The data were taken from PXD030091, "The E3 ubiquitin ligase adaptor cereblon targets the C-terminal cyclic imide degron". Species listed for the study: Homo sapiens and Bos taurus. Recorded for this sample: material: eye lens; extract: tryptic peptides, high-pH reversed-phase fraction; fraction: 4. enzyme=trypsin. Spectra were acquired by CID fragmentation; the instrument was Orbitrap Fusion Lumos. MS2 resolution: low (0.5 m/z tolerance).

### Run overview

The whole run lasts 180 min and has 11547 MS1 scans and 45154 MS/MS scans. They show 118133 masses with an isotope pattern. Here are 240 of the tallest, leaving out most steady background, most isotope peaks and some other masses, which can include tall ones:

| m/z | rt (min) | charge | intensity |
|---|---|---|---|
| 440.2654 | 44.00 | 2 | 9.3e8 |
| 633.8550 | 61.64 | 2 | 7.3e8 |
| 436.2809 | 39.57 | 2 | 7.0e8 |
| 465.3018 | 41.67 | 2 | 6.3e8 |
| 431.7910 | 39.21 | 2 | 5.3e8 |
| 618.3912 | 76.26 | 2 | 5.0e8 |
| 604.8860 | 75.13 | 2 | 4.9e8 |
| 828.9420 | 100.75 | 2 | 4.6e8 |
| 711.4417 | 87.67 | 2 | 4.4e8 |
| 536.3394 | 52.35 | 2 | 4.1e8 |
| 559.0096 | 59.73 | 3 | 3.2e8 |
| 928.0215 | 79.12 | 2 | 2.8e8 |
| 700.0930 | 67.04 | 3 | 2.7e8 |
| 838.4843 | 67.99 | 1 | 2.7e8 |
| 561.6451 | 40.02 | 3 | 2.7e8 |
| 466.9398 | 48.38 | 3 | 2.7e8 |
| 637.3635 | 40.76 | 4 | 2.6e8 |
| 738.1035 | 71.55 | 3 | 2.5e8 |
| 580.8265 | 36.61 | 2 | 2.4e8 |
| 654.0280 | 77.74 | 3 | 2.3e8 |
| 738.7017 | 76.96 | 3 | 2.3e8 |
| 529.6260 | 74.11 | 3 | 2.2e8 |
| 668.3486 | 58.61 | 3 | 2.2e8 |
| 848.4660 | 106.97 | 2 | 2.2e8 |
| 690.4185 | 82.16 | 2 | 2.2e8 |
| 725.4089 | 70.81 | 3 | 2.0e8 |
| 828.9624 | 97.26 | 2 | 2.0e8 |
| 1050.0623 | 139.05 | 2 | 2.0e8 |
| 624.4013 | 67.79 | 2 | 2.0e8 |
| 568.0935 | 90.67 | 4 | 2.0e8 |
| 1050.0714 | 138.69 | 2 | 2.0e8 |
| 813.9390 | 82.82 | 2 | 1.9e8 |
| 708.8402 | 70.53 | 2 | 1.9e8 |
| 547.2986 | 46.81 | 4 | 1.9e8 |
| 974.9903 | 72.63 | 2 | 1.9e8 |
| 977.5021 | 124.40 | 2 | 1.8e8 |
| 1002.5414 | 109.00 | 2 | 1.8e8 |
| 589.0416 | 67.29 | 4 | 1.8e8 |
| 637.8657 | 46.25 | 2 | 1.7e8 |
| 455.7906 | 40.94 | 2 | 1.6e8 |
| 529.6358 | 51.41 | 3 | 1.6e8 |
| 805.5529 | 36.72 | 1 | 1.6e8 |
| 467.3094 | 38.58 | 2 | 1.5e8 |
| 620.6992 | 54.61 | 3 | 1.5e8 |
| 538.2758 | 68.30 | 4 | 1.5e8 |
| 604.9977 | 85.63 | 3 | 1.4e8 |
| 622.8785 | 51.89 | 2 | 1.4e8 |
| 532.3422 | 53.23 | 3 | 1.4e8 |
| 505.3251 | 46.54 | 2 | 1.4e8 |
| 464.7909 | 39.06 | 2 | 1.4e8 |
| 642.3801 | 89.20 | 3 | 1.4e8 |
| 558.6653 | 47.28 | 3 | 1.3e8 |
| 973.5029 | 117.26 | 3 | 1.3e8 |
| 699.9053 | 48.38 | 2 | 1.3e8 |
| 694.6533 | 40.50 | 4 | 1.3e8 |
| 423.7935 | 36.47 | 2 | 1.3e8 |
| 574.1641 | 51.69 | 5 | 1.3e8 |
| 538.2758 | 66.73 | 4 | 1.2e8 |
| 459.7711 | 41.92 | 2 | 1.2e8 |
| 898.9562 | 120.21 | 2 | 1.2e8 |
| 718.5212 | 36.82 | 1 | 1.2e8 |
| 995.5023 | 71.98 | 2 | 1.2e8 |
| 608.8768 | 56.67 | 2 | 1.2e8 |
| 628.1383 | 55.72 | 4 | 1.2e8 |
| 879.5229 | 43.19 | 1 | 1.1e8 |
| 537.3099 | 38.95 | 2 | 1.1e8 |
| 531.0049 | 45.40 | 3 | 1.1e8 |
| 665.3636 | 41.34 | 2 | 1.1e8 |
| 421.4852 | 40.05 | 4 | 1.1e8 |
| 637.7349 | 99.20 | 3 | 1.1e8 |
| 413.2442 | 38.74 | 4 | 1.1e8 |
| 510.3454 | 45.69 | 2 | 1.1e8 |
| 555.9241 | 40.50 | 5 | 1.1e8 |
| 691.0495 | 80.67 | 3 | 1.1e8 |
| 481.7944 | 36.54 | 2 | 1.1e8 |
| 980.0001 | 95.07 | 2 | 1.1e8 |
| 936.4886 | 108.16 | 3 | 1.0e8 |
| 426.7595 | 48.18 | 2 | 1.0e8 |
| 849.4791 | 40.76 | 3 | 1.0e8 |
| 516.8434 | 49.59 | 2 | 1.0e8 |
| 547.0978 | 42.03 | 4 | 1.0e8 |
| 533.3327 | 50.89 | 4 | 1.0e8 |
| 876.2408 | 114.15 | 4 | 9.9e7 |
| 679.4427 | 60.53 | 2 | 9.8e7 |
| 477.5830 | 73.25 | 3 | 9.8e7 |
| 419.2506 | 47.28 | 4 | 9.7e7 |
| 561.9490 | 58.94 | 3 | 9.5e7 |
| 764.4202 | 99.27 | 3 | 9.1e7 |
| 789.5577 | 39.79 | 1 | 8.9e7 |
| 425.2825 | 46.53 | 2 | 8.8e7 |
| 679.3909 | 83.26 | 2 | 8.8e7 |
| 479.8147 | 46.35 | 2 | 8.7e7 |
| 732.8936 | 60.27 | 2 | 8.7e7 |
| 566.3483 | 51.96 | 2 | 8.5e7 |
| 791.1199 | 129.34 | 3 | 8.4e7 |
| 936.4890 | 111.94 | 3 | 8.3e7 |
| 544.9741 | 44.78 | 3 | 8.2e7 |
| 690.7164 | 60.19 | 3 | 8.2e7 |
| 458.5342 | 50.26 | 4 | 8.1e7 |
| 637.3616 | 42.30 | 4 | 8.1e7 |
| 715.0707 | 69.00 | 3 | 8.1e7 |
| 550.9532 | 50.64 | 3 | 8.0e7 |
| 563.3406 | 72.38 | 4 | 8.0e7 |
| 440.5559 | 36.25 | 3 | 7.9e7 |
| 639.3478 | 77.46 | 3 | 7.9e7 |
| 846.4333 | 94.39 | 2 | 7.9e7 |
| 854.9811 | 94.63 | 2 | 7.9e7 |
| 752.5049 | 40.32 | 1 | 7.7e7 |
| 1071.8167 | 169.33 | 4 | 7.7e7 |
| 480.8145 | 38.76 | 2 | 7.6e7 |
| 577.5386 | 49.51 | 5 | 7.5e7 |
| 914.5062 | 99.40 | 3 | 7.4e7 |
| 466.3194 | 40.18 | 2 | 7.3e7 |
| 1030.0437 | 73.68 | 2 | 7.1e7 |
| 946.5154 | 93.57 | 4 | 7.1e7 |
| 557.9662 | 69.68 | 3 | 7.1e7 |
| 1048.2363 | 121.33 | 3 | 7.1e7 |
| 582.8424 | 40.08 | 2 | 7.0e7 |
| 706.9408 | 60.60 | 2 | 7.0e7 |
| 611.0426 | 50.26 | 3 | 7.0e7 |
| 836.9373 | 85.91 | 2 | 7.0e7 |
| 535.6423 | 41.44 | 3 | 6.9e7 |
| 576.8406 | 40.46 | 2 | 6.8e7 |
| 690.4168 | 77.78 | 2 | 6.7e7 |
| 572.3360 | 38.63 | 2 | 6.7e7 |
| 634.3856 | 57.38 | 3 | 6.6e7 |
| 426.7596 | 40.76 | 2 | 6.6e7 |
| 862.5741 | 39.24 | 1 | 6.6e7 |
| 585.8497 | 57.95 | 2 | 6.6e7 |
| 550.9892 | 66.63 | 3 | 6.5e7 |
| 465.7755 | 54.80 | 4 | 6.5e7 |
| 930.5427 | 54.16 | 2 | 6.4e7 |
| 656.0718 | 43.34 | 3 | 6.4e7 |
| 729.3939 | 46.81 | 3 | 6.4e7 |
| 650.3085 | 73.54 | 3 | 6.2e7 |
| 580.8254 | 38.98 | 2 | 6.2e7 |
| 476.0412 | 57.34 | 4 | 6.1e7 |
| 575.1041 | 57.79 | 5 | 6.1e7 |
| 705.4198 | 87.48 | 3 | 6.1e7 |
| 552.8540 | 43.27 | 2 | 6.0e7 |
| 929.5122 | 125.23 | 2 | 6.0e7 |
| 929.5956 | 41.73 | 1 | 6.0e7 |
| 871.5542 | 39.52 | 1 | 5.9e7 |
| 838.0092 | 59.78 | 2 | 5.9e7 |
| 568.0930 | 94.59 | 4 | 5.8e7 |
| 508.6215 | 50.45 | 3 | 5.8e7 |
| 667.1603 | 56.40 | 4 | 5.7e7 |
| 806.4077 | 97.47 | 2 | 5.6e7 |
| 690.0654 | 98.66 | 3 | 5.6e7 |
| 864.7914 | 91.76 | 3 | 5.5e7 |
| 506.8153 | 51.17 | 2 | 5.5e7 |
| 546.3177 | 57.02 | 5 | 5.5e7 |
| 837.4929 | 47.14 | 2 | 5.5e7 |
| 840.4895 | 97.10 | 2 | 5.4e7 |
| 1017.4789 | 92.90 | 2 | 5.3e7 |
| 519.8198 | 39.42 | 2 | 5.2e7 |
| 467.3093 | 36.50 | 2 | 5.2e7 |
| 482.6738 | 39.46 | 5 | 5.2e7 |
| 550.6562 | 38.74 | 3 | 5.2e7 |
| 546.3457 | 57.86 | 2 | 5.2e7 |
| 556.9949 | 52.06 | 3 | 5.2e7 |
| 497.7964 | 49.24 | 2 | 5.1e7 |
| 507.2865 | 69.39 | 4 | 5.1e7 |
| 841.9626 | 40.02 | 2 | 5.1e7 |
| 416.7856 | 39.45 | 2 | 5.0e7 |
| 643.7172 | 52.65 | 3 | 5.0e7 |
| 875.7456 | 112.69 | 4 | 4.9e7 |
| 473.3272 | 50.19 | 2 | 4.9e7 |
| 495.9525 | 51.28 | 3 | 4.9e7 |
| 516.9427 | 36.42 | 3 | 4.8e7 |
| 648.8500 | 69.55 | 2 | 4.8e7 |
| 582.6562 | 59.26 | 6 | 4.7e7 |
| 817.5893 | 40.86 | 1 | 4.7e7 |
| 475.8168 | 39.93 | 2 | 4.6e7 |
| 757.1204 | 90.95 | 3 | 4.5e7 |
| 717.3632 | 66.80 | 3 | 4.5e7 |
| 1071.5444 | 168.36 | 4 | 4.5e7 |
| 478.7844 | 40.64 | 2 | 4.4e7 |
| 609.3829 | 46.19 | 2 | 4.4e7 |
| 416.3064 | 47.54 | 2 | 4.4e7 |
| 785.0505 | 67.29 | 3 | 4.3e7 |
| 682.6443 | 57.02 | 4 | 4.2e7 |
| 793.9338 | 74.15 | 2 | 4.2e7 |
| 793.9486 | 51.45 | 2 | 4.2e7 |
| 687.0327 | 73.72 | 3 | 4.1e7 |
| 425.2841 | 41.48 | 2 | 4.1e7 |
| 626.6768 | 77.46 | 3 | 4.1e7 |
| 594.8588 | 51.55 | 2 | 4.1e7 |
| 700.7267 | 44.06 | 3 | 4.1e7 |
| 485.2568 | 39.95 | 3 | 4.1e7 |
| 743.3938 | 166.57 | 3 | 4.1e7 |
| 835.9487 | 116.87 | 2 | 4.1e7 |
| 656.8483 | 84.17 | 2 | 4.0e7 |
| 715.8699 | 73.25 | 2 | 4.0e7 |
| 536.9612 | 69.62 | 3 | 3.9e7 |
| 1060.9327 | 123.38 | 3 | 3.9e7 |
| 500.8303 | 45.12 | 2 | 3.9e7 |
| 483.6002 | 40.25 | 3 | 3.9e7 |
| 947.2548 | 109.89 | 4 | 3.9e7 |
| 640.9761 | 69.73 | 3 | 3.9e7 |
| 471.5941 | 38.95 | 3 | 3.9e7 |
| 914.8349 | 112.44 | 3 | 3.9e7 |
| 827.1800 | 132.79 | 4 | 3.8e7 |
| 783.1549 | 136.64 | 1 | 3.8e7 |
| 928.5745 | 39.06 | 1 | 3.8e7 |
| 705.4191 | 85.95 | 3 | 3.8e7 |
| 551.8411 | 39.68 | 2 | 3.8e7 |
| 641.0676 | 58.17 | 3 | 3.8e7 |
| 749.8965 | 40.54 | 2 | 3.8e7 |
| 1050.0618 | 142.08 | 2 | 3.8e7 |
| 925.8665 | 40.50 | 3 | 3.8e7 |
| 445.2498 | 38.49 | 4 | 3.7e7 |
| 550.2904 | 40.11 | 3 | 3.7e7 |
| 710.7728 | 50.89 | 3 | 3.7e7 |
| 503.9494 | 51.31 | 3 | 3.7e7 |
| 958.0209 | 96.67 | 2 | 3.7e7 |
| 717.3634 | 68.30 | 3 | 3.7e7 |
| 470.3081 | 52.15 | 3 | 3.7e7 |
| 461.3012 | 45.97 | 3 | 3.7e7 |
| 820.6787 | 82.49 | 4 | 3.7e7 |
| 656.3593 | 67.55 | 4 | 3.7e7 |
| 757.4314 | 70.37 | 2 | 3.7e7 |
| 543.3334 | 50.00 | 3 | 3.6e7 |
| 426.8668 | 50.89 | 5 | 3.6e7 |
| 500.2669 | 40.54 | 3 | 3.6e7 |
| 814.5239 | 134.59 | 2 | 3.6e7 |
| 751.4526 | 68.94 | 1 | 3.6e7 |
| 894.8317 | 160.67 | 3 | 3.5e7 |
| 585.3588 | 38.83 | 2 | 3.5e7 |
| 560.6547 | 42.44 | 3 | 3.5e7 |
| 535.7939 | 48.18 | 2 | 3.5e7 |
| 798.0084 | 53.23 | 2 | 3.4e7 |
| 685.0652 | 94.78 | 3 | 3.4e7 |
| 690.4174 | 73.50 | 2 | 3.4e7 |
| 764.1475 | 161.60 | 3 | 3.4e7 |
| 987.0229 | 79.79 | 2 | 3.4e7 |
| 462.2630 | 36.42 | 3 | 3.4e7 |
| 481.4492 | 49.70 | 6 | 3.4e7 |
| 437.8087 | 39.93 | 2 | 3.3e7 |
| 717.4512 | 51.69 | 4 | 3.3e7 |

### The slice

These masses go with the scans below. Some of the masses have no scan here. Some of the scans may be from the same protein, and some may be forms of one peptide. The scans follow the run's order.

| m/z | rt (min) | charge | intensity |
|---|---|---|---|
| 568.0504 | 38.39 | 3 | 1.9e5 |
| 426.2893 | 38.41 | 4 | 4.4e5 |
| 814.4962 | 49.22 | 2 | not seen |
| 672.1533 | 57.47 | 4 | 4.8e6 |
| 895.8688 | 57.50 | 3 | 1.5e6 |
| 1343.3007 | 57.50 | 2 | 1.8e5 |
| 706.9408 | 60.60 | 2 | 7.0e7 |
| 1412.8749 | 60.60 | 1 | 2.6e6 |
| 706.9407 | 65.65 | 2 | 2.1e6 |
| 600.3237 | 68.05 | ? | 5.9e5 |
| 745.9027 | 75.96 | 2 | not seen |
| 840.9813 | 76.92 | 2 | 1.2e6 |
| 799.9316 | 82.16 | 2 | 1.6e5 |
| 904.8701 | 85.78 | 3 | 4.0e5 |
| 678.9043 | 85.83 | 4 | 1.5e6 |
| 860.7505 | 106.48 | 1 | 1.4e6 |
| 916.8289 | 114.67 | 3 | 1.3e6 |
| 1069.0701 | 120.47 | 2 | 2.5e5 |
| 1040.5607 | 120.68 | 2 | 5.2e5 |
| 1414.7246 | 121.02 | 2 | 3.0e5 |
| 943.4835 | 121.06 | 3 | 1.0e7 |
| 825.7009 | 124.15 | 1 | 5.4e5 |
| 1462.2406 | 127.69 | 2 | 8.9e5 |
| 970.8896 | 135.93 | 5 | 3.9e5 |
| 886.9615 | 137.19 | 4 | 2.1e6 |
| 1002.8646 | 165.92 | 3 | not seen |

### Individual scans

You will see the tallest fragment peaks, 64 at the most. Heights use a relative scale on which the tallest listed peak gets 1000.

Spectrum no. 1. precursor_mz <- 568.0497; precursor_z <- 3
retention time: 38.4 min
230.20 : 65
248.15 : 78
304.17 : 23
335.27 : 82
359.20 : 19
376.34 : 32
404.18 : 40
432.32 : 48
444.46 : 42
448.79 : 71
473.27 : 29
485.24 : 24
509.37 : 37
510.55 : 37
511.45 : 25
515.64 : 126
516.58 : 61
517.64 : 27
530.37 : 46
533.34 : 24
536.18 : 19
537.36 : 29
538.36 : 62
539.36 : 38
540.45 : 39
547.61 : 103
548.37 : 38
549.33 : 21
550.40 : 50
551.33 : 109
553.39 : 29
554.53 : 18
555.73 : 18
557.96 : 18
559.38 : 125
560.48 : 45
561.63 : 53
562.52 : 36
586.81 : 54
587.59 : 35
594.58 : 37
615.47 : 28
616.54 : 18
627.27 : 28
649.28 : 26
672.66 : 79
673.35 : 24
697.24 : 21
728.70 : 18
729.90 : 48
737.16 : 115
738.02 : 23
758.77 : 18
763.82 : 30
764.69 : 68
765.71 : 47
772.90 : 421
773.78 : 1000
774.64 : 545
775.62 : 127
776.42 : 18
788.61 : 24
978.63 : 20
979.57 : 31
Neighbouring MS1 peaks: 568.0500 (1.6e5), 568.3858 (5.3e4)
Potential peptides: {"(+229.16)-EK(+229.16)VK(+229.16)GPK(+229.16)": 0.90}
Fragment ions:
376.34	y1
473.27	y2
530.37	y3
444.46	y4++
672.66	y6++
615.47	b5++

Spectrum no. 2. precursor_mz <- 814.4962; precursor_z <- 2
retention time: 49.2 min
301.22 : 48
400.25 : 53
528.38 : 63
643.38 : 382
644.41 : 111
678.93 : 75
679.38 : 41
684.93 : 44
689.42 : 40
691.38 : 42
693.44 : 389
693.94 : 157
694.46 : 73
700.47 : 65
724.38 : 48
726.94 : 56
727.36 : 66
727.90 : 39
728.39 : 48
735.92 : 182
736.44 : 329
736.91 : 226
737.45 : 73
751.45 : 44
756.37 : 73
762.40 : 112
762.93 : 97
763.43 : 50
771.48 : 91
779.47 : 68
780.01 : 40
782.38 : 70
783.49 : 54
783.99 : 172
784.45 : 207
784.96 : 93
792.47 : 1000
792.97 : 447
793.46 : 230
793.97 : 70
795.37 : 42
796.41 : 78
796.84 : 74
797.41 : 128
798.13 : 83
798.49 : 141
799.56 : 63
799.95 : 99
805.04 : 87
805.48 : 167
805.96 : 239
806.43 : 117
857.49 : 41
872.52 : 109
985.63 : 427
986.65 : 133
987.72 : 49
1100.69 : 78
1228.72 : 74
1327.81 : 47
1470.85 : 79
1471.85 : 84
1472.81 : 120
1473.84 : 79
Potential peptides: {"(+229.16)-AVQDITAAK(+229.16)PR": 0.99}
Fragment ions:
700.47	y4
771.48	y5
872.52	y6
985.63	y7
1100.69	y8
1228.72	y9
1327.81	y10
301.22	b1
400.25	b2
528.38	b3
643.38	b4
756.37	b5
857.49	b6
805.48	precursor-H2O++
644.41	b4 isotope
986.65	y7 isotope

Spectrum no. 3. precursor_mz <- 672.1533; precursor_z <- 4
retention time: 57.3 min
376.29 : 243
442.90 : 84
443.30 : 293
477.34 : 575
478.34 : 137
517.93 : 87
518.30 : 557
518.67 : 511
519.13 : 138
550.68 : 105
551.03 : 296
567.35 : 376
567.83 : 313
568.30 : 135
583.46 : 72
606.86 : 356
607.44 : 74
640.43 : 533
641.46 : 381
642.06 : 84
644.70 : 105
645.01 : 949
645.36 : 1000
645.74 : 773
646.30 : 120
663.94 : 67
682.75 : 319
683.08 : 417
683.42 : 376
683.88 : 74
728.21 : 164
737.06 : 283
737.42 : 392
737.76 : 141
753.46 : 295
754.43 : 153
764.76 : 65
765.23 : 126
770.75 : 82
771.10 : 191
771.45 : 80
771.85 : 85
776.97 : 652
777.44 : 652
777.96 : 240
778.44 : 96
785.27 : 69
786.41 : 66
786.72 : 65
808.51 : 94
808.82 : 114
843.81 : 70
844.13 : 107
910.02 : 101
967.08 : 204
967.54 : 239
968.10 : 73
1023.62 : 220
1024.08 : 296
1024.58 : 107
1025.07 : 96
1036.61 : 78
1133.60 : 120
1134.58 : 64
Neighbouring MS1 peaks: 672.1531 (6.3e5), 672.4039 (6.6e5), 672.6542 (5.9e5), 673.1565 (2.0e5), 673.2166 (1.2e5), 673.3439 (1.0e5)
Potential peptides: {"(+229.16)-VK(+229.16)GPK(+229.16)EPEPPADLYTK(+229.16)": 0.99}
Fragment ions:
376.29	y1
477.34	y2
640.43	y3
753.46	y4
1036.61	y7
1133.60	y8
567.35	y8++
786.72	y15+++
663.94	b6++
776.97	b8++
551.03	b9+++
910.02	b11++
606.86	b11+++
967.54	b12++
645.36	b12+++
1024.08	b13++
683.08	b13+++
737.42	b14+++
771.10	b15+++
518.67	b8+++ or y7++
478.34	y2 isotope
754.43	y4 isotope
1134.58	y8 isotope

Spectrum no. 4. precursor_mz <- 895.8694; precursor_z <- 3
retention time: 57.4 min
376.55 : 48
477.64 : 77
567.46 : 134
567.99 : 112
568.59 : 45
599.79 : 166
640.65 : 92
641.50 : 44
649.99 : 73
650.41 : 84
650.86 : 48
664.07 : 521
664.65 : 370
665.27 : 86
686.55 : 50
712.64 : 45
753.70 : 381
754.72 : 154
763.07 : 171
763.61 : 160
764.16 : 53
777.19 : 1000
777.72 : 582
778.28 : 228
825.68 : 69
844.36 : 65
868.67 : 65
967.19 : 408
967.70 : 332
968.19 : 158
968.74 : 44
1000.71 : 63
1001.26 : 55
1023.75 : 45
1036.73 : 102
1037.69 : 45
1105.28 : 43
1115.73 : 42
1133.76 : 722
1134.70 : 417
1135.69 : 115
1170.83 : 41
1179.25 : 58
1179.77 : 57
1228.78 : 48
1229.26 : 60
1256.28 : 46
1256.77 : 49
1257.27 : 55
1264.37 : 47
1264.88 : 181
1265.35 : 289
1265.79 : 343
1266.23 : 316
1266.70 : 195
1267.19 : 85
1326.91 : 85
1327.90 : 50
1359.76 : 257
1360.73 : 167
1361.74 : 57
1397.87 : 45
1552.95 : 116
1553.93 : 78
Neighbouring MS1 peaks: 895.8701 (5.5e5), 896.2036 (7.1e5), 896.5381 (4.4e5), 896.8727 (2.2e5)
The same neutral mass as scan 3, at another charge and at about the same time. Recurring here: scan 3's b8++, b12++, b13++, y3, y4, y7, y8 and y8++.
Potential peptides: {"(+229.16)-VK(+229.16)GPK(+229.16)EPEPPADLYTK(+229.16)": 0.99}
Fragment ions:
640.65	y3
753.70	y4
868.67	y5
1036.73	y7
1133.76	y8
567.46	y8++
1359.76	y10
1000.71	y14++
1179.25	y15++
686.55	b2
599.79	b5++
1326.91	b6
664.07	b6++
712.64	b7++
1552.95	b8
777.19	b8++
825.68	b9++
967.19	b12++
1023.75	b13++
1105.28	b14++
1115.73	y8-H2O
641.50	y3 isotope
754.72	y4 isotope
1037.69	y7 isotope
1134.70	y8 isotope
1327.90	b6 isotope
1360.73	y10 isotope
1553.93	b8 isotope

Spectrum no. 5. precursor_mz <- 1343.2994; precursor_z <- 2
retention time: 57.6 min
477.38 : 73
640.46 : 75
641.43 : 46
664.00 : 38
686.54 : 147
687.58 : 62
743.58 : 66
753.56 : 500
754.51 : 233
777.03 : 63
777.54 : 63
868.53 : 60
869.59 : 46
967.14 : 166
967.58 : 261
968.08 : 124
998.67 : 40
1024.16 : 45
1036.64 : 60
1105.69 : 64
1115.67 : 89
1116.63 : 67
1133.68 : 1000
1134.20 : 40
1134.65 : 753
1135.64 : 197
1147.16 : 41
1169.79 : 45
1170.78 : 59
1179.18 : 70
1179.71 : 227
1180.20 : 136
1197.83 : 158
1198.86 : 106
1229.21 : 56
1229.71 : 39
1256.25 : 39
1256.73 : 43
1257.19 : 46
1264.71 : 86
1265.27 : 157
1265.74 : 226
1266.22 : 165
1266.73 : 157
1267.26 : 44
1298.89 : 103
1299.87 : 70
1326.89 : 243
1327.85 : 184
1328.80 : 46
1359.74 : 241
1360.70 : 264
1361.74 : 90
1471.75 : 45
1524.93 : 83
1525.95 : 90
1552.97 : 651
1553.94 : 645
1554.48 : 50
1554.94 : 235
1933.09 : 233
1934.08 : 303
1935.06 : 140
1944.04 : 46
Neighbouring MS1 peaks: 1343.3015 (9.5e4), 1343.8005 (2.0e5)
The same neutral mass as scan 3, at another charge and at about the same time. The peaks in common include that scan's b8++, b12++, y2, y3, y4, y7 and y8.
Potential peptides: {"(+229.16)-VK(+229.16)GPK(+229.16)EPEPPADLYTK(+229.16)": 0.99}
Fragment ions:
477.38	y2
640.46	y3
753.56	y4
868.53	y5
1036.64	y7
1133.68	y8
1359.74	y10
1179.18	y15++
686.54	b2
743.58	b3
1197.83	b5
1326.89	b6
1552.97	b8
777.03	b8++
1933.09	b12
967.14	b12++
1115.67	y8-H2O
1471.75	y11-NH3
1169.79	a5
1298.89	a6
687.58	b2 isotope
754.51	y4 isotope
1198.86	b5 isotope
1327.85	b6 isotope
1553.94	b8 isotope
1934.08	b12 isotope

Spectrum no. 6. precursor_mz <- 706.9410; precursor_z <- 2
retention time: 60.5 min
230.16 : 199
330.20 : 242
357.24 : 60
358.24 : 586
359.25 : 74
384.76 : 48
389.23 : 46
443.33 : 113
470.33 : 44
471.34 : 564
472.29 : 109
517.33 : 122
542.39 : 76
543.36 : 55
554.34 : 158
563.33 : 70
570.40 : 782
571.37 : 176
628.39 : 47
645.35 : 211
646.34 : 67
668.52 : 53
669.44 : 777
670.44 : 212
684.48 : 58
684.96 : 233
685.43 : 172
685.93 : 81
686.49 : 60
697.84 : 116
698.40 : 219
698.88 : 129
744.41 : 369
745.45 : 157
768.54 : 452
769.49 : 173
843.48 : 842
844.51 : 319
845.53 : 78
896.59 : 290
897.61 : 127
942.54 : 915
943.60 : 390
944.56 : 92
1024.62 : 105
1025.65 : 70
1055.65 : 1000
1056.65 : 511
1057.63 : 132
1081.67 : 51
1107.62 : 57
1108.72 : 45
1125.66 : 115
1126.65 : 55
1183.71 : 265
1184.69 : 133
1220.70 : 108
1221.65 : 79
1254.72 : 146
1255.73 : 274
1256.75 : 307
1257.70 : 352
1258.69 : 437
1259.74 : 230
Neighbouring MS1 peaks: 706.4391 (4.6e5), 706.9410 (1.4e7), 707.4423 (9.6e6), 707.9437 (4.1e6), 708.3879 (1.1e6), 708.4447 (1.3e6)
Potential peptides: {"(+229.16)-QLVVVQQTLR": 0.99}
Fragment ions:
389.23	y3
517.33	y4
645.35	y5
744.41	y6
843.48	y7
942.54	y8
1055.65	y9
358.24	b1
471.34	b2
570.40	b3
669.44	b4
768.54	b5
896.59	b6
1024.62	b7
1125.66	b8
628.39	y5-NH3
1107.62	b8-H2O
1220.70	b9-H2O
330.20	a1
443.33	a2
542.39	a3
697.84	precursor-H2O++
698.88	precursor-NH3++
359.25	b1 isotope
472.29	b2 isotope
571.37	b3 isotope
646.34	y5 isotope
670.44	b4 isotope
745.45	y6 isotope
769.49	b5 isotope
844.51	y7 isotope
897.61	b6 isotope
943.60	y8 isotope
1025.65	b7 isotope
1056.65	y9 isotope
1126.65	b8 isotope

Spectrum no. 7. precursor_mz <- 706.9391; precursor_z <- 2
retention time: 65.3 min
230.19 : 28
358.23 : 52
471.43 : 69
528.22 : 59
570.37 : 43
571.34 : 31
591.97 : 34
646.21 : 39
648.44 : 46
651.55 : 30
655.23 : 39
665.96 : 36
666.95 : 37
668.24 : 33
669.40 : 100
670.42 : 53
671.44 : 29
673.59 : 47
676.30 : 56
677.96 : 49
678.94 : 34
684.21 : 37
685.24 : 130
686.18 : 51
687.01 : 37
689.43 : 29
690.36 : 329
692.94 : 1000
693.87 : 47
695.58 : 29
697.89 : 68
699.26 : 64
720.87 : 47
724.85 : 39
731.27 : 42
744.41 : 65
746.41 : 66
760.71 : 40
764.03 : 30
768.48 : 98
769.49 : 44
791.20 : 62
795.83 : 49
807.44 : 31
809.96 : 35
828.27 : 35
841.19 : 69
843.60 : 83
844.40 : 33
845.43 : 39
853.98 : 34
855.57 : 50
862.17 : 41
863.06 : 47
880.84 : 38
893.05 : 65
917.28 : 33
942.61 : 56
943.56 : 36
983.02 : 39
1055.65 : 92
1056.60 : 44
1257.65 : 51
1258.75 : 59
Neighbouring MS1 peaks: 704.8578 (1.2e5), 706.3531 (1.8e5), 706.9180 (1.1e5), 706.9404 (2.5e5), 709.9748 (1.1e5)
The same precursor as scan 6, but 5 min later. Shared peaks include scan 6's b2, b3, b4, b5, y6, y7, y8 and y9.
Potential peptides: {"(+229.16)-QLVVVQQTLR": 0.90}
Fragment ions:
744.41	y6
843.60	y7
942.61	y8
1055.65	y9
358.23	b1
471.43	b2
570.37	b3
669.40	b4
768.48	b5
651.55	b4-H2O
670.42	b4 isotope
769.49	b5 isotope
844.40	y7 isotope
943.56	y8 isotope
1056.60	y9 isotope

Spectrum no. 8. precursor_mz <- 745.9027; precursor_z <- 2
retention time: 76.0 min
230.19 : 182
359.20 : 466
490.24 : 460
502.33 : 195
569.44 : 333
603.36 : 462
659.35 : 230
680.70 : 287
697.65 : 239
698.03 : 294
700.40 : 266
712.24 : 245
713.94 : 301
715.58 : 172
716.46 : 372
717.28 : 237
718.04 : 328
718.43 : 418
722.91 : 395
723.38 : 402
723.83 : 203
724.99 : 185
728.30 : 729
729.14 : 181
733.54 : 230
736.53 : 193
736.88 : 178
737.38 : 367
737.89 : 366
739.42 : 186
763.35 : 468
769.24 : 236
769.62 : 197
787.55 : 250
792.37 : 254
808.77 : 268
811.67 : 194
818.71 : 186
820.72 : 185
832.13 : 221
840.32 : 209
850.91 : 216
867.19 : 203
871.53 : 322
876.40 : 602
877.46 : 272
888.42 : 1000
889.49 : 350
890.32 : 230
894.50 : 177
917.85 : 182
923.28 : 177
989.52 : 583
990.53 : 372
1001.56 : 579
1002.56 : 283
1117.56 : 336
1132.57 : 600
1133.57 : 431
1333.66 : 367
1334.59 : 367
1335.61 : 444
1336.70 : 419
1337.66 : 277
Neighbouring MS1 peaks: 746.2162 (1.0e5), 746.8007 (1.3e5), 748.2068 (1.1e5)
Potential peptides: {"(+229.16)-EMIC(+57.02)LLQAQR": 0.99}
Fragment ions:
502.33	y4
728.30	y6
888.42	y7
1001.56	y8
1132.57	y9
359.20	b1
490.24	b2
603.36	b3
763.35	b4
876.40	b5
989.52	b6
1117.56	b7
736.88	precursor-H2O++
729.14	y6 isotope
877.46	b5 isotope
889.49	y7 isotope
990.53	b6 isotope
1002.56	y8 isotope
1133.57	y9 isotope

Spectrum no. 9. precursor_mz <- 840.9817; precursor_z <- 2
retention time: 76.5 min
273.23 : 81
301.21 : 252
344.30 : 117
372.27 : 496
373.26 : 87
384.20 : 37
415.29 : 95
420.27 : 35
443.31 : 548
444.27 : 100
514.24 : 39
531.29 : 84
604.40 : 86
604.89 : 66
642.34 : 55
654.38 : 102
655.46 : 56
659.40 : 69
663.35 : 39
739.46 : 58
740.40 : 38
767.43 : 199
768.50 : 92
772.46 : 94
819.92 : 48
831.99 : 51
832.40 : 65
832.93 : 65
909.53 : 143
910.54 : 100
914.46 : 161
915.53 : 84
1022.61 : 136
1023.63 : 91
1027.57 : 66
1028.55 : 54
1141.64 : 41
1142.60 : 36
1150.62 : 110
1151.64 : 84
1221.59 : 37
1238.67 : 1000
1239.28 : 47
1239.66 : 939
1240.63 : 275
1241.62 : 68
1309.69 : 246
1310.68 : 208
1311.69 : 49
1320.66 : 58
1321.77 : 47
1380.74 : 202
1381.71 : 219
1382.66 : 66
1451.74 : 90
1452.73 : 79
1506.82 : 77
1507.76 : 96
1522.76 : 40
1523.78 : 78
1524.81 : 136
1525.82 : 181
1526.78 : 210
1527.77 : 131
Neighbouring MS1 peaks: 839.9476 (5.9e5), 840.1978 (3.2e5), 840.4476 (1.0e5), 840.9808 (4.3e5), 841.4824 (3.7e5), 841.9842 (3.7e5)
Potential peptides: {"(+229.16)-AAAPNLAALQGLGER": 0.99}
Fragment ions:
531.29	y5
659.40	y6
772.46	y7
914.46	y9
1027.57	y10
1141.64	y11
1238.67	y12
1309.69	y13
1380.74	y14
301.21	b1
372.27	b2
443.31	b3
654.38	b5
767.43	b6
909.53	b8
1022.61	b9
1150.62	b10
1320.66	b12
1506.82	b14
642.34	y6-NH3
1221.59	y12-NH3
273.23	a1
344.30	a2
415.29	a3
739.46	a6
831.99	precursor-H2O++
373.26	b2 isotope
444.27	b3 isotope
768.50	b6 isotope
910.54	b8 isotope
915.53	y9 isotope
1023.63	b9 isotope
1028.55	y10 isotope
1142.60	y11 isotope
1151.64	b10 isotope
1310.68	y13 isotope
1321.77	b12 isotope
1381.71	y14 isotope

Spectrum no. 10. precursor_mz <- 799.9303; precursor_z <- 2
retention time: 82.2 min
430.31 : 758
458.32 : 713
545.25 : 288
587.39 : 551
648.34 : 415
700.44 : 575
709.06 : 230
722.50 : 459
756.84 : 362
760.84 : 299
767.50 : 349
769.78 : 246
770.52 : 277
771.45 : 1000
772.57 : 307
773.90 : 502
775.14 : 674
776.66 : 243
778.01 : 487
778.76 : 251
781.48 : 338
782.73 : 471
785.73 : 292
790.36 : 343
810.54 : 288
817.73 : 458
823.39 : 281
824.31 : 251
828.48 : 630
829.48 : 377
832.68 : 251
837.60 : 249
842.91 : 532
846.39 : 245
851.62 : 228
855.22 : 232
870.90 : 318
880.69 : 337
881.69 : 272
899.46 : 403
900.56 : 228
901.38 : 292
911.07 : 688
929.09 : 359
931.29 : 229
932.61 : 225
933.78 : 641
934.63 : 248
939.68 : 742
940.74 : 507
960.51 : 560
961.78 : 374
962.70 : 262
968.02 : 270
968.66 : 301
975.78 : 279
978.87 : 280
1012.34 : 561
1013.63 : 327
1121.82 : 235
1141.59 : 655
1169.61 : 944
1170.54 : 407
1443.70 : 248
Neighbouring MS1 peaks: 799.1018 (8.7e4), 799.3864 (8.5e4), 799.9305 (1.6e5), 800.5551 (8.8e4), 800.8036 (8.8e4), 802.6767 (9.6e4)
Potential peptides: {"(+229.16)-LDELAGPEDALAR": 0.99}
Fragment ions:
545.25	y5
828.48	y8
899.46	y9
1141.59	y11
458.32	b2
587.39	b3
700.44	b4
1169.61	b9
810.54	b6-H2O
430.31	y4 or a2
771.45	y7 or b5
829.48	y8 isotope
900.56	y9 isotope
1170.54	b9 isotope

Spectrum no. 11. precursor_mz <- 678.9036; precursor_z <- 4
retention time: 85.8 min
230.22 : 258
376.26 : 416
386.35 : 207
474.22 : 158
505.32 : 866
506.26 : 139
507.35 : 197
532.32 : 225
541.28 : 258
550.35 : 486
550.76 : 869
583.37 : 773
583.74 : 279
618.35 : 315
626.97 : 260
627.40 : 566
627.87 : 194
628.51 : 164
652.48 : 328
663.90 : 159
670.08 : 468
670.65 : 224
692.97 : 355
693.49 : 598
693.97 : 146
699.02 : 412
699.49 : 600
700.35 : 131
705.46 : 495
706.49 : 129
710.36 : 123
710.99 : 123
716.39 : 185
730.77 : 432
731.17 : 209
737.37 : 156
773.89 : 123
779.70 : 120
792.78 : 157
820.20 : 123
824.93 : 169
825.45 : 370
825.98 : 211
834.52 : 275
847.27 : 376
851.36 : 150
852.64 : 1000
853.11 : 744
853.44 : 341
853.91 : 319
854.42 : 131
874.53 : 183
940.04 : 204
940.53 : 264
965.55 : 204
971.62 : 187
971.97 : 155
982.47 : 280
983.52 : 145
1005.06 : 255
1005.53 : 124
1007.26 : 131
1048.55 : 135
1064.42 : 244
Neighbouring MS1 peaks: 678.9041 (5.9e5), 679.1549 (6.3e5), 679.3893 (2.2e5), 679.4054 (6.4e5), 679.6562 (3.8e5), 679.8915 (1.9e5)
Potential peptides: {"(+229.16)-K(+229.16)LAYEK(+229.16)VEVMESIEK(+229.16)": 0.99}
Fragment ions:
376.26	y1
505.32	y2
618.35	y3
705.46	y4
834.52	y5
965.55	y6
825.45	y10++
971.62	y12++
1007.26	y13++
386.35	b3++
532.32	b5++
710.99	b6++
824.93	b8++
874.53	b9++
583.37	b9+++
940.53	b10++
627.40	b10+++
1005.06	b11++
670.08	b11+++
550.76	y10+++ or b8+++
506.26	y2 isotope
706.49	y4 isotope

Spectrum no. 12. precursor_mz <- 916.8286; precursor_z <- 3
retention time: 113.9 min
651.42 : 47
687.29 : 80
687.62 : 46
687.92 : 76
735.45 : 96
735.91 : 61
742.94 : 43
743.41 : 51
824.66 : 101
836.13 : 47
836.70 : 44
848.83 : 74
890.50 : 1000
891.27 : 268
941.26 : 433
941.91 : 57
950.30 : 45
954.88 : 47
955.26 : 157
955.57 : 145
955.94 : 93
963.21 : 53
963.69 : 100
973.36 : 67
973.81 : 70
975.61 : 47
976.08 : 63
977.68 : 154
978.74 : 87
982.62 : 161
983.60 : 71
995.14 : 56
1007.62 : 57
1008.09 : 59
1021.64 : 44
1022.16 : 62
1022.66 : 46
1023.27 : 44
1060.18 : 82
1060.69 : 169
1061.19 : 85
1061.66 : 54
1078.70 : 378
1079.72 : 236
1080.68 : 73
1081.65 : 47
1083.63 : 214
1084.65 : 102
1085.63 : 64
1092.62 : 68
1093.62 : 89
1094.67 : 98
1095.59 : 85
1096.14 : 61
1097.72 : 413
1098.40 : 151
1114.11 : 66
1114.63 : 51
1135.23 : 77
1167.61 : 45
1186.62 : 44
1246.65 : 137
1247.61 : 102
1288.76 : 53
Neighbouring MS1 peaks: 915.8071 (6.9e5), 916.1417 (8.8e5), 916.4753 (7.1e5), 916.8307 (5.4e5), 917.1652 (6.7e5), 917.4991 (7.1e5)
Potential peptides: {"(+229.16)-LSSAFIETPITLYTASHGASLSPR": 0.99}
Fragment ions:
687.62	y7
982.62	y10
1083.63	y11
1246.65	y12
836.13	y16++
1007.62	y19++
735.45	b5
977.68	b7
1078.70	b8
1288.76	b10
963.21	b16++
1060.18	b18++
824.66	y8 or b13-H2O++
978.74	b7 isotope
983.60	y10 isotope
1079.72	b8 isotope
1084.65	y11 isotope
1247.61	y12 isotope

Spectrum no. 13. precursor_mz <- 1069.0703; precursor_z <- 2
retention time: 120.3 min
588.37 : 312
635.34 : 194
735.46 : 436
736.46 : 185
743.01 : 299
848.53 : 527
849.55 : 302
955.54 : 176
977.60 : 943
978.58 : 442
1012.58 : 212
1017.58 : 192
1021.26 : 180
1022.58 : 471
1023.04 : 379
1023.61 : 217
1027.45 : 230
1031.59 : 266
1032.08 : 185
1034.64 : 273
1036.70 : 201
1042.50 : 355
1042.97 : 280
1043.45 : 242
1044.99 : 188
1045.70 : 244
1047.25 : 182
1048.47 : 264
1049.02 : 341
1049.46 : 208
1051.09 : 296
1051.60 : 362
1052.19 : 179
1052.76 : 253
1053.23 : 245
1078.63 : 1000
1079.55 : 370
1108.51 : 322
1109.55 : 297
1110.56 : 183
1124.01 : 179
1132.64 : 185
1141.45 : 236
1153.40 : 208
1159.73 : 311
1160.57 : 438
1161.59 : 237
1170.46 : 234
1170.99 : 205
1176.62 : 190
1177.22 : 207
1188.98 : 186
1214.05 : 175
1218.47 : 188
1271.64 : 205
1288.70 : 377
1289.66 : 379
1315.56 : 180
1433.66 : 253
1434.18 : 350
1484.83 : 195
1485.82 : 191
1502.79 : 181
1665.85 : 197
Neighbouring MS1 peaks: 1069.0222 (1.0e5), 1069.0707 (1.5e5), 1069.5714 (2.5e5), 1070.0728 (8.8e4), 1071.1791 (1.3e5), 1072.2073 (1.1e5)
Relative to scan 12, the neutral mass is about 611.34 Da lighter. Recurring here: scan 12's b5, b7, b8 and b10. Shifted by that mass: that scan's y12 to 635.34 (y6 here).
Potential peptides: {"(+229.16)-LSSAFIETPITLYTASHG": 0.99}
Fragment ions:
635.34	y6
1160.57	y11
1289.66	y12
588.37	b4
735.46	b5
848.53	b6
977.60	b7
1078.63	b8
1288.70	b10
1502.79	b12
1665.85	b13
1031.59	b17++
1271.64	y12-H2O
1484.83	b12-H2O
736.46	b5 isotope
849.55	b6 isotope
978.58	b7 isotope
1079.55	b8 isotope
1161.59	y11 isotope
1485.82	b12-H2O isotope

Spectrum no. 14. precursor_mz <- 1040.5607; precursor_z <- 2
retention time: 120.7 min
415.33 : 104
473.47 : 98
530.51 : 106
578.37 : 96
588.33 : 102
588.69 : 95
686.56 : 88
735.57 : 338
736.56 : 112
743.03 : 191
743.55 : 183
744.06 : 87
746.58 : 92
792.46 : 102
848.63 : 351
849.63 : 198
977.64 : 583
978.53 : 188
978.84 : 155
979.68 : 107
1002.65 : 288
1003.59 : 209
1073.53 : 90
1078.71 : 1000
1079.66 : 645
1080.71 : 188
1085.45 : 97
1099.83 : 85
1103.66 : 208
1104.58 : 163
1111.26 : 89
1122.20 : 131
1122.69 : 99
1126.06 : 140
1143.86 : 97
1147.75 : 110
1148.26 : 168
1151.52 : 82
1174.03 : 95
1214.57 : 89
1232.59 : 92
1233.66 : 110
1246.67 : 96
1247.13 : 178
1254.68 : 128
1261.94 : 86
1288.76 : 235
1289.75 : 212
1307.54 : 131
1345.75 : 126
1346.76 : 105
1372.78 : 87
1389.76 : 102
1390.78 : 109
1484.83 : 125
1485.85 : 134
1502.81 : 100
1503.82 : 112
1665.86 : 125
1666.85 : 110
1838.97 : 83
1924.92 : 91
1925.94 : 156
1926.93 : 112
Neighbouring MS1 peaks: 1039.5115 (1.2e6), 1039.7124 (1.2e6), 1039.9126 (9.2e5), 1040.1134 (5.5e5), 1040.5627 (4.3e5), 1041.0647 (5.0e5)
Compared with scan 13, this peptide measures about 57.02 Da lighter. Recurring here: that scan's b4, b5, b6, b7, b8 and b10. Shifted by that mass: that scan's y6 to 578.37 (y5 here), y11 to 1103.66 (y10 here), y12 to 1232.59 (y11 here).
Potential peptides: {"(+229.16)-LSSAFIETPITLYTASH": 0.99}
Fragment ions:
415.33	y4
578.37	y5
792.46	y7
1002.65	y9
1103.66	y10
1232.59	y11
1345.75	y12
588.33	b4
735.57	b5
848.63	b6
977.64	b7
1078.71	b8
1288.76	b10
1389.76	b11
1147.75	a9
736.56	b5 isotope
849.63	b6 isotope
978.53	b7 isotope
1003.59	y9 isotope
1079.66	b8 isotope
1104.58	y10 isotope
1289.75	b10 isotope
1346.76	y12 isotope
1390.78	b11 isotope

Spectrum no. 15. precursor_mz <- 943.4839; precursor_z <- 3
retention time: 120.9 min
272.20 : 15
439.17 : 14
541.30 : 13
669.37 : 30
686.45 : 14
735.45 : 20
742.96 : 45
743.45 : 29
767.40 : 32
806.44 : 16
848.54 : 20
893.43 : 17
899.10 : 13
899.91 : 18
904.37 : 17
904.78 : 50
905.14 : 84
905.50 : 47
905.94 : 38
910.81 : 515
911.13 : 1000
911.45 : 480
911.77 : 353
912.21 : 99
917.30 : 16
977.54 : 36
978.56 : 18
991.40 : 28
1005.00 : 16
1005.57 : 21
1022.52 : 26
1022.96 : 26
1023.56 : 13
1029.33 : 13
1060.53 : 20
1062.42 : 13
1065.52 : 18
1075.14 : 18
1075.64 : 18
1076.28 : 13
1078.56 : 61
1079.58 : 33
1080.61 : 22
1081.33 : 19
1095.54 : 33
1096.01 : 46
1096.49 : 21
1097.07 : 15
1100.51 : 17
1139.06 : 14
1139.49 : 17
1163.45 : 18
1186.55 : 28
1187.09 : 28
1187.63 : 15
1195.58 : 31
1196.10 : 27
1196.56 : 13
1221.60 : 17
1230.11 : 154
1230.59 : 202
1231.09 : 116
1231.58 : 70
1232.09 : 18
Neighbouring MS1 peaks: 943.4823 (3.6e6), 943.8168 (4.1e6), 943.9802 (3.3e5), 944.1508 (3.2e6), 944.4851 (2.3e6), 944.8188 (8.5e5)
Against scan 12, the neutral mass is about 79.97 Da heavier. The peaks in common include that scan's b5, b7 and b8. Shifted by that mass: scan 12's y7 to 767.40.
Potential peptides: {"(+229.16)-LSSAFIETPITLYTASHGASLS(+79.97)PR": 0.95}
Fragment ions:
767.40	y7
991.40	y9
735.45	b5
848.54	b6
977.54	b7
1078.56	b8
1095.54	b19++
1195.58	b21++
541.30	y5-H3PO4
669.37	y7-H3PO4
806.44	y8-H3PO4
893.43	y9-H3PO4
1065.52	y11-H3PO4
742.96	b12-H2O++
1022.52	b17-H2O++
1230.59	b22-H3PO4++
911.13	precursor-H3PO4+++
978.56	b7 isotope
1079.58	b8 isotope

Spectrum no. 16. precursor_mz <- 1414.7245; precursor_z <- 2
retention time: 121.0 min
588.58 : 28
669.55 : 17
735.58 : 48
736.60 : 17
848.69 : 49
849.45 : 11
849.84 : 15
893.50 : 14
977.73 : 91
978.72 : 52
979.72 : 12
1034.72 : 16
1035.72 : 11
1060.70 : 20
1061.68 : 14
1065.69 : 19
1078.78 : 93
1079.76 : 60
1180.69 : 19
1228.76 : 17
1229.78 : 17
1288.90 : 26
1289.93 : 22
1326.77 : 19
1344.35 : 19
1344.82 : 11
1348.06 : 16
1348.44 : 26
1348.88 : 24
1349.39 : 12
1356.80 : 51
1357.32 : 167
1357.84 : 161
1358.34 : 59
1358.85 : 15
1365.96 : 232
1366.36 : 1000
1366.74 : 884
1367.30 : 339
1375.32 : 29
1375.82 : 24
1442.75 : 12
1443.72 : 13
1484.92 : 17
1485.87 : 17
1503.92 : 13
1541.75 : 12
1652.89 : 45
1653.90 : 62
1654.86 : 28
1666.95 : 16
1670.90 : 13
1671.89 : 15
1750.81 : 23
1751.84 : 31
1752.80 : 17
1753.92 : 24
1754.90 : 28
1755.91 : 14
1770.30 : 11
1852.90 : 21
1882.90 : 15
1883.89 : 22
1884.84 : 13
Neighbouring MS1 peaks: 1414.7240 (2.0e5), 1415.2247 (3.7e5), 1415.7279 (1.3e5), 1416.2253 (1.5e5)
The same neutral mass as scan 15, in a different charge state and at about the same time. Shared peaks include scan 15's b5, b6, b7 and b8.
Potential peptides: {"(+229.16)-LSSAFIETPITLYTASHGASLS(+79.97)PR": 0.60, "(+229.16)-LSSAFIETPITLYTASHGAS(+79.97)LSPR": 0.20, "(+229.16)-LSSAFIETPITLYTAS(+79.97)HGASLSPR": 0.10}
Fragment ions (first sequence):
1653.90	y15
588.58	b4
735.58	b5
848.69	b6
977.73	b7
1078.78	b8
1288.90	b10
669.55	y7-H3PO4
1065.69	y11-H3PO4
1228.76	y12-H3PO4
1652.89	y16-H3PO4
1060.70	b8-H2O
1365.96	precursor-H3PO4++
736.60	b5 isotope
978.72	b7 isotope
1061.68	b8-H2O isotope
1079.76	b8 isotope
1289.93	b10 isotope
1654.86	y15 isotope

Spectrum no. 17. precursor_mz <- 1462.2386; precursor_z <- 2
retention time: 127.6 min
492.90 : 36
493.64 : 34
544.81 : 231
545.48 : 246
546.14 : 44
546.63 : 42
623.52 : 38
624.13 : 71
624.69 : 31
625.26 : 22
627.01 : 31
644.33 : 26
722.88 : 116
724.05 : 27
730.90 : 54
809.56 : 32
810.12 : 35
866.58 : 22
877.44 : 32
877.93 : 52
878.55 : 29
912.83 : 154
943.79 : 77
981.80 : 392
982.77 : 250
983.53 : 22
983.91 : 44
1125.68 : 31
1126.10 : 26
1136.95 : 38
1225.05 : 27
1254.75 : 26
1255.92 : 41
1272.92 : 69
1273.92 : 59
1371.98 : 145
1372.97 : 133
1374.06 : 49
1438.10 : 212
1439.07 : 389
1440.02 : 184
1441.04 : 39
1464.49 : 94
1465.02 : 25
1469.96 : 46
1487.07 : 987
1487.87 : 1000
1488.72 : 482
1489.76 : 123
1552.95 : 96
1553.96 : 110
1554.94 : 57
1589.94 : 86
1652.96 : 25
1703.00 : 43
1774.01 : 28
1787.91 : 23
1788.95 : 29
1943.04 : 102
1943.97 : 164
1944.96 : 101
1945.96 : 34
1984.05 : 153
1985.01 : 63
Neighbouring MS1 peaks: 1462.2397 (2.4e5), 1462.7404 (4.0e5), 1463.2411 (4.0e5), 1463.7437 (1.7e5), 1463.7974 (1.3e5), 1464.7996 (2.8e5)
Potential peptides: {"(+229.16)-YVMVSGDGSFVDPGFC(+57.02)VFSVPAK(+229.16)": 0.99}
Fragment ions:
544.81	y3
730.90	y5
877.93	y6
1136.95	y8
1438.10	y11
1552.95	y12
943.79	y15++
1943.04	y16
623.52	b3
722.88	b4
809.56	b5
866.58	b6
981.80	b7
1125.68	b9
1272.92	b10
1371.98	b11
1487.07	b12
1254.75	b10-H2O
724.05	b4 isotope
982.77	b7 isotope
1273.92	b10 isotope
1372.97	b11 isotope
1553.96	y12 isotope

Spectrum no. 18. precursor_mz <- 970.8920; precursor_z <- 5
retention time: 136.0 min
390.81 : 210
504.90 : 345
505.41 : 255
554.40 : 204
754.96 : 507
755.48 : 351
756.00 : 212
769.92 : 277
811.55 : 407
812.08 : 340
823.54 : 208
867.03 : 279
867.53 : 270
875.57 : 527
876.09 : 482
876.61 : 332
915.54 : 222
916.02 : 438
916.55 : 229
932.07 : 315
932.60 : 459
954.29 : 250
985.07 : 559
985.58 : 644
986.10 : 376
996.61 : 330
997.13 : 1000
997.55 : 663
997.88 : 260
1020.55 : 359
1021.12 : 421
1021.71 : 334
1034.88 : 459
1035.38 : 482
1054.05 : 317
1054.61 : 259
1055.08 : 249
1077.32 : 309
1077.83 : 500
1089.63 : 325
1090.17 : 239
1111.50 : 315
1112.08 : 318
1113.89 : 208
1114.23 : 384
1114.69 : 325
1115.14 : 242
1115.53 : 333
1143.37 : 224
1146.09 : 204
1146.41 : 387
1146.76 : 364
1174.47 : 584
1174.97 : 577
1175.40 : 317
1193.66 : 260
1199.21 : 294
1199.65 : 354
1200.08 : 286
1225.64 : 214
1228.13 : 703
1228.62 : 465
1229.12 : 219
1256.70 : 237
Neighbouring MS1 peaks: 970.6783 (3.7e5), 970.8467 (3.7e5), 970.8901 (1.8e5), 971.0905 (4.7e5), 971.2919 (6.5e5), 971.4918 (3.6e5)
Potential peptides: {"(+229.16)-TELQAQTAALEQAIRDAHEC(+57.02)YDDEIQLYNEQIDTLRK(+229.16)": 0.90}
Fragment ions:
1199.21	y27+++
1256.70	b10
985.07	b16++
1020.55	b17++
915.54	b22+++

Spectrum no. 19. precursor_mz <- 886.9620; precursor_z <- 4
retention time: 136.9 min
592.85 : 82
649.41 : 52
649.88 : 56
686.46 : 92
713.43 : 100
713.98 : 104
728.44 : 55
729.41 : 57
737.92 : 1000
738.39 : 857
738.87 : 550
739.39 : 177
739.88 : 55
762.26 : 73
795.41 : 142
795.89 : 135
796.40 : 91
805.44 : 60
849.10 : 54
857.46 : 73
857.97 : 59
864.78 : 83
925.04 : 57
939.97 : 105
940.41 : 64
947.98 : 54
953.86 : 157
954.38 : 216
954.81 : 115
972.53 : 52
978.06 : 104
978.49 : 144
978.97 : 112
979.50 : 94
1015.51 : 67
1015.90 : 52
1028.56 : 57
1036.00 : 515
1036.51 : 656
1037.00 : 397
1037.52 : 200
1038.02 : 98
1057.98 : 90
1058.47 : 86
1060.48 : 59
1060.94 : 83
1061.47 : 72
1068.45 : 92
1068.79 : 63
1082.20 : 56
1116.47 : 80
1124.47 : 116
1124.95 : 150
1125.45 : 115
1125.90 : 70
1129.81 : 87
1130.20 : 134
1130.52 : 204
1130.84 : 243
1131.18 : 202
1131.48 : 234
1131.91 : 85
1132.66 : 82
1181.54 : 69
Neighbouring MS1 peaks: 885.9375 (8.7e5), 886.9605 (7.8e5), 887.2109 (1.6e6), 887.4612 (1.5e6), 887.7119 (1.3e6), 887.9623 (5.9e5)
Potential peptides: {"(+229.16)-LLTEREAAALQC(+57.02)QLEDGREMIC(+57.02)LLQAQR": 0.99}
Fragment ions:
728.44	y6
737.92	y12++
795.41	y13++
1060.94	y17++
1068.45	y27+++
686.46	b4
592.85	b9++
649.41	b10++
713.43	b11++
857.46	b13++
978.49	b15++
1036.51	b16++
1124.47	y18++ or b27+++

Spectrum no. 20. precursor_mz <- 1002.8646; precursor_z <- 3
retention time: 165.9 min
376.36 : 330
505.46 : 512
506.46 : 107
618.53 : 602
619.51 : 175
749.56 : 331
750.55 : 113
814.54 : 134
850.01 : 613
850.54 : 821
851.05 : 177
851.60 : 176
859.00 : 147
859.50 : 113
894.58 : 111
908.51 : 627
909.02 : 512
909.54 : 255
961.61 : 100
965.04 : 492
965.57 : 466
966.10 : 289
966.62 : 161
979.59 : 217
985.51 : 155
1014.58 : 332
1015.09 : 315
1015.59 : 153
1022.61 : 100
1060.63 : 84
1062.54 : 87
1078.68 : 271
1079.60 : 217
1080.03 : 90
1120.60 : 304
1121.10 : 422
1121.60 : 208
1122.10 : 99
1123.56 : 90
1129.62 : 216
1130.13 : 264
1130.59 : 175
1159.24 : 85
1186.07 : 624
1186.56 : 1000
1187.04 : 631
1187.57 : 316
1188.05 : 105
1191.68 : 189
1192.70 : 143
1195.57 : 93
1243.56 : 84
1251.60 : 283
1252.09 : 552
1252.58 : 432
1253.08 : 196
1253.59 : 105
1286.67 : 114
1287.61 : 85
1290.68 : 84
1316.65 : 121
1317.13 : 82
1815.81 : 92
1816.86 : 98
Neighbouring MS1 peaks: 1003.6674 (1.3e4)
Potential peptides: {"(+229.16)-FSTESIQTYEETAVIVETMIEK(+229.16)": 0.90}
Fragment ions:
376.36	y1
505.46	y2
618.53	y3
749.56	y4
850.54	y5
979.59	y6
1078.68	y7
1191.68	y8
894.58	b6
1022.61	b7
1123.56	b8
1286.67	b9
859.00	b13++
908.51	b14++
965.04	b15++
1014.58	b16++
1129.62	b18++
1195.57	b19++
1252.09	b20++
1316.65	b21++
961.61	y6-H2O
1060.63	y7-H2O
814.54	b12-H2O++
850.01	b13-H2O++
1120.60	b18-H2O++
1186.07	b19-H2O++
506.46	y2 isotope
619.51	y3 isotope
750.55	y4 isotope
1079.60	y7 isotope
1192.70	y8 isotope
1287.61	b9 isotope

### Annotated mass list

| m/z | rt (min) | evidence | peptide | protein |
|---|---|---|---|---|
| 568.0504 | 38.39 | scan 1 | (+229.16)-EK(+229.16)VK(+229.16)GPK(+229.16) | BFSP1 |
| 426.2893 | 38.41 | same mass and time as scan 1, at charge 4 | (+229.16)-EK(+229.16)VK(+229.16)GPK(+229.16) | BFSP1 |
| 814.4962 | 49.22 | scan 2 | (+229.16)-AVQDITAAK(+229.16)PR | BFSP1 |
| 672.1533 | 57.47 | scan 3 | (+229.16)-VK(+229.16)GPK(+229.16)EPEPPADLYTK(+229.16) | BFSP1 |
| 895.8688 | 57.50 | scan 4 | (+229.16)-VK(+229.16)GPK(+229.16)EPEPPADLYTK(+229.16) | BFSP1 |
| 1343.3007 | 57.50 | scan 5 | (+229.16)-VK(+229.16)GPK(+229.16)EPEPPADLYTK(+229.16) | BFSP1 |
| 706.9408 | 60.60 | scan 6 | (+229.16)-QLVVVQQTLR | BFSP1 |
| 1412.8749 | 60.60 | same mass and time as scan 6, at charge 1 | (+229.16)-QLVVVQQTLR | BFSP1 |
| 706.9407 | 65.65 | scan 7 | (+229.16)-QLVVVQQTLR | BFSP1 |
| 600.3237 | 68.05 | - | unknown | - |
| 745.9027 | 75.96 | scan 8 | (+229.16)-EMIC(+57.02)LLQAQR | BFSP1 |
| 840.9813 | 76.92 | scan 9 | (+229.16)-AAAPNLAALQGLGER | BFSP1 |
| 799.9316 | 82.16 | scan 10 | (+229.16)-LDELAGPEDALAR | BFSP1 |
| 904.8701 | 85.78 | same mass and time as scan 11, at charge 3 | (+229.16)-K(+229.16)LAYEK(+229.16)VEVMESIEK(+229.16) | BFSP1 |
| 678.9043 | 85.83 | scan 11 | (+229.16)-K(+229.16)LAYEK(+229.16)VEVMESIEK(+229.16) | BFSP1 |
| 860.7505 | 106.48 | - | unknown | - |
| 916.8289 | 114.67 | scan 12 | (+229.16)-LSSAFIETPITLYTASHGASLSPR | BFSP1 |
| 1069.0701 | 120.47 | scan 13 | (+229.16)-LSSAFIETPITLYTASHG | BFSP1 |
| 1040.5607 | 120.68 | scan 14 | (+229.16)-LSSAFIETPITLYTASH | BFSP1 |
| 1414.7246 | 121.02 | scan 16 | (+229.16)-LSSAFIETPITLYTASHGASLS(+79.97)PR (site uncertain) | BFSP1 |
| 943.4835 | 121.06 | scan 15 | (+229.16)-LSSAFIETPITLYTASHGASLS(+79.97)PR | BFSP1 |
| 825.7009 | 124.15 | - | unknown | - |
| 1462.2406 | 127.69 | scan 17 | (+229.16)-YVMVSGDGSFVDPGFC(+57.02)VFSVPAK(+229.16) | BFSP1 |
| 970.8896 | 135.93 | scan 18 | (+229.16)-TELQAQTAALEQAIRDAHEC(+57.02)YDDEIQLYNEQIDTLRK(+229.16) | BFSP1 |
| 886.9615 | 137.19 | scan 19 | (+229.16)-LLTEREAAALQC(+57.02)QLEDGREMIC(+57.02)LLQAQR | BFSP1 |
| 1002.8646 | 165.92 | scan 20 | (+229.16)-FSTESIQTYEETAVIVETMIEK(+229.16) | BFSP1 |

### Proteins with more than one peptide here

- Scans 1, 2, 3, 4, 5, 6, 7, 8, 9, 10, 11, 12, 13, 14, 15, 16, 17, 18, 19 and 20: 15 peptides of Filensin (BFSP1, Q06002). These scans cover residues 35-49, 77-89, 211-275, 293-302, 319-342, 351-361, 449-466, 469-491 and 705-741 of its 757 residues.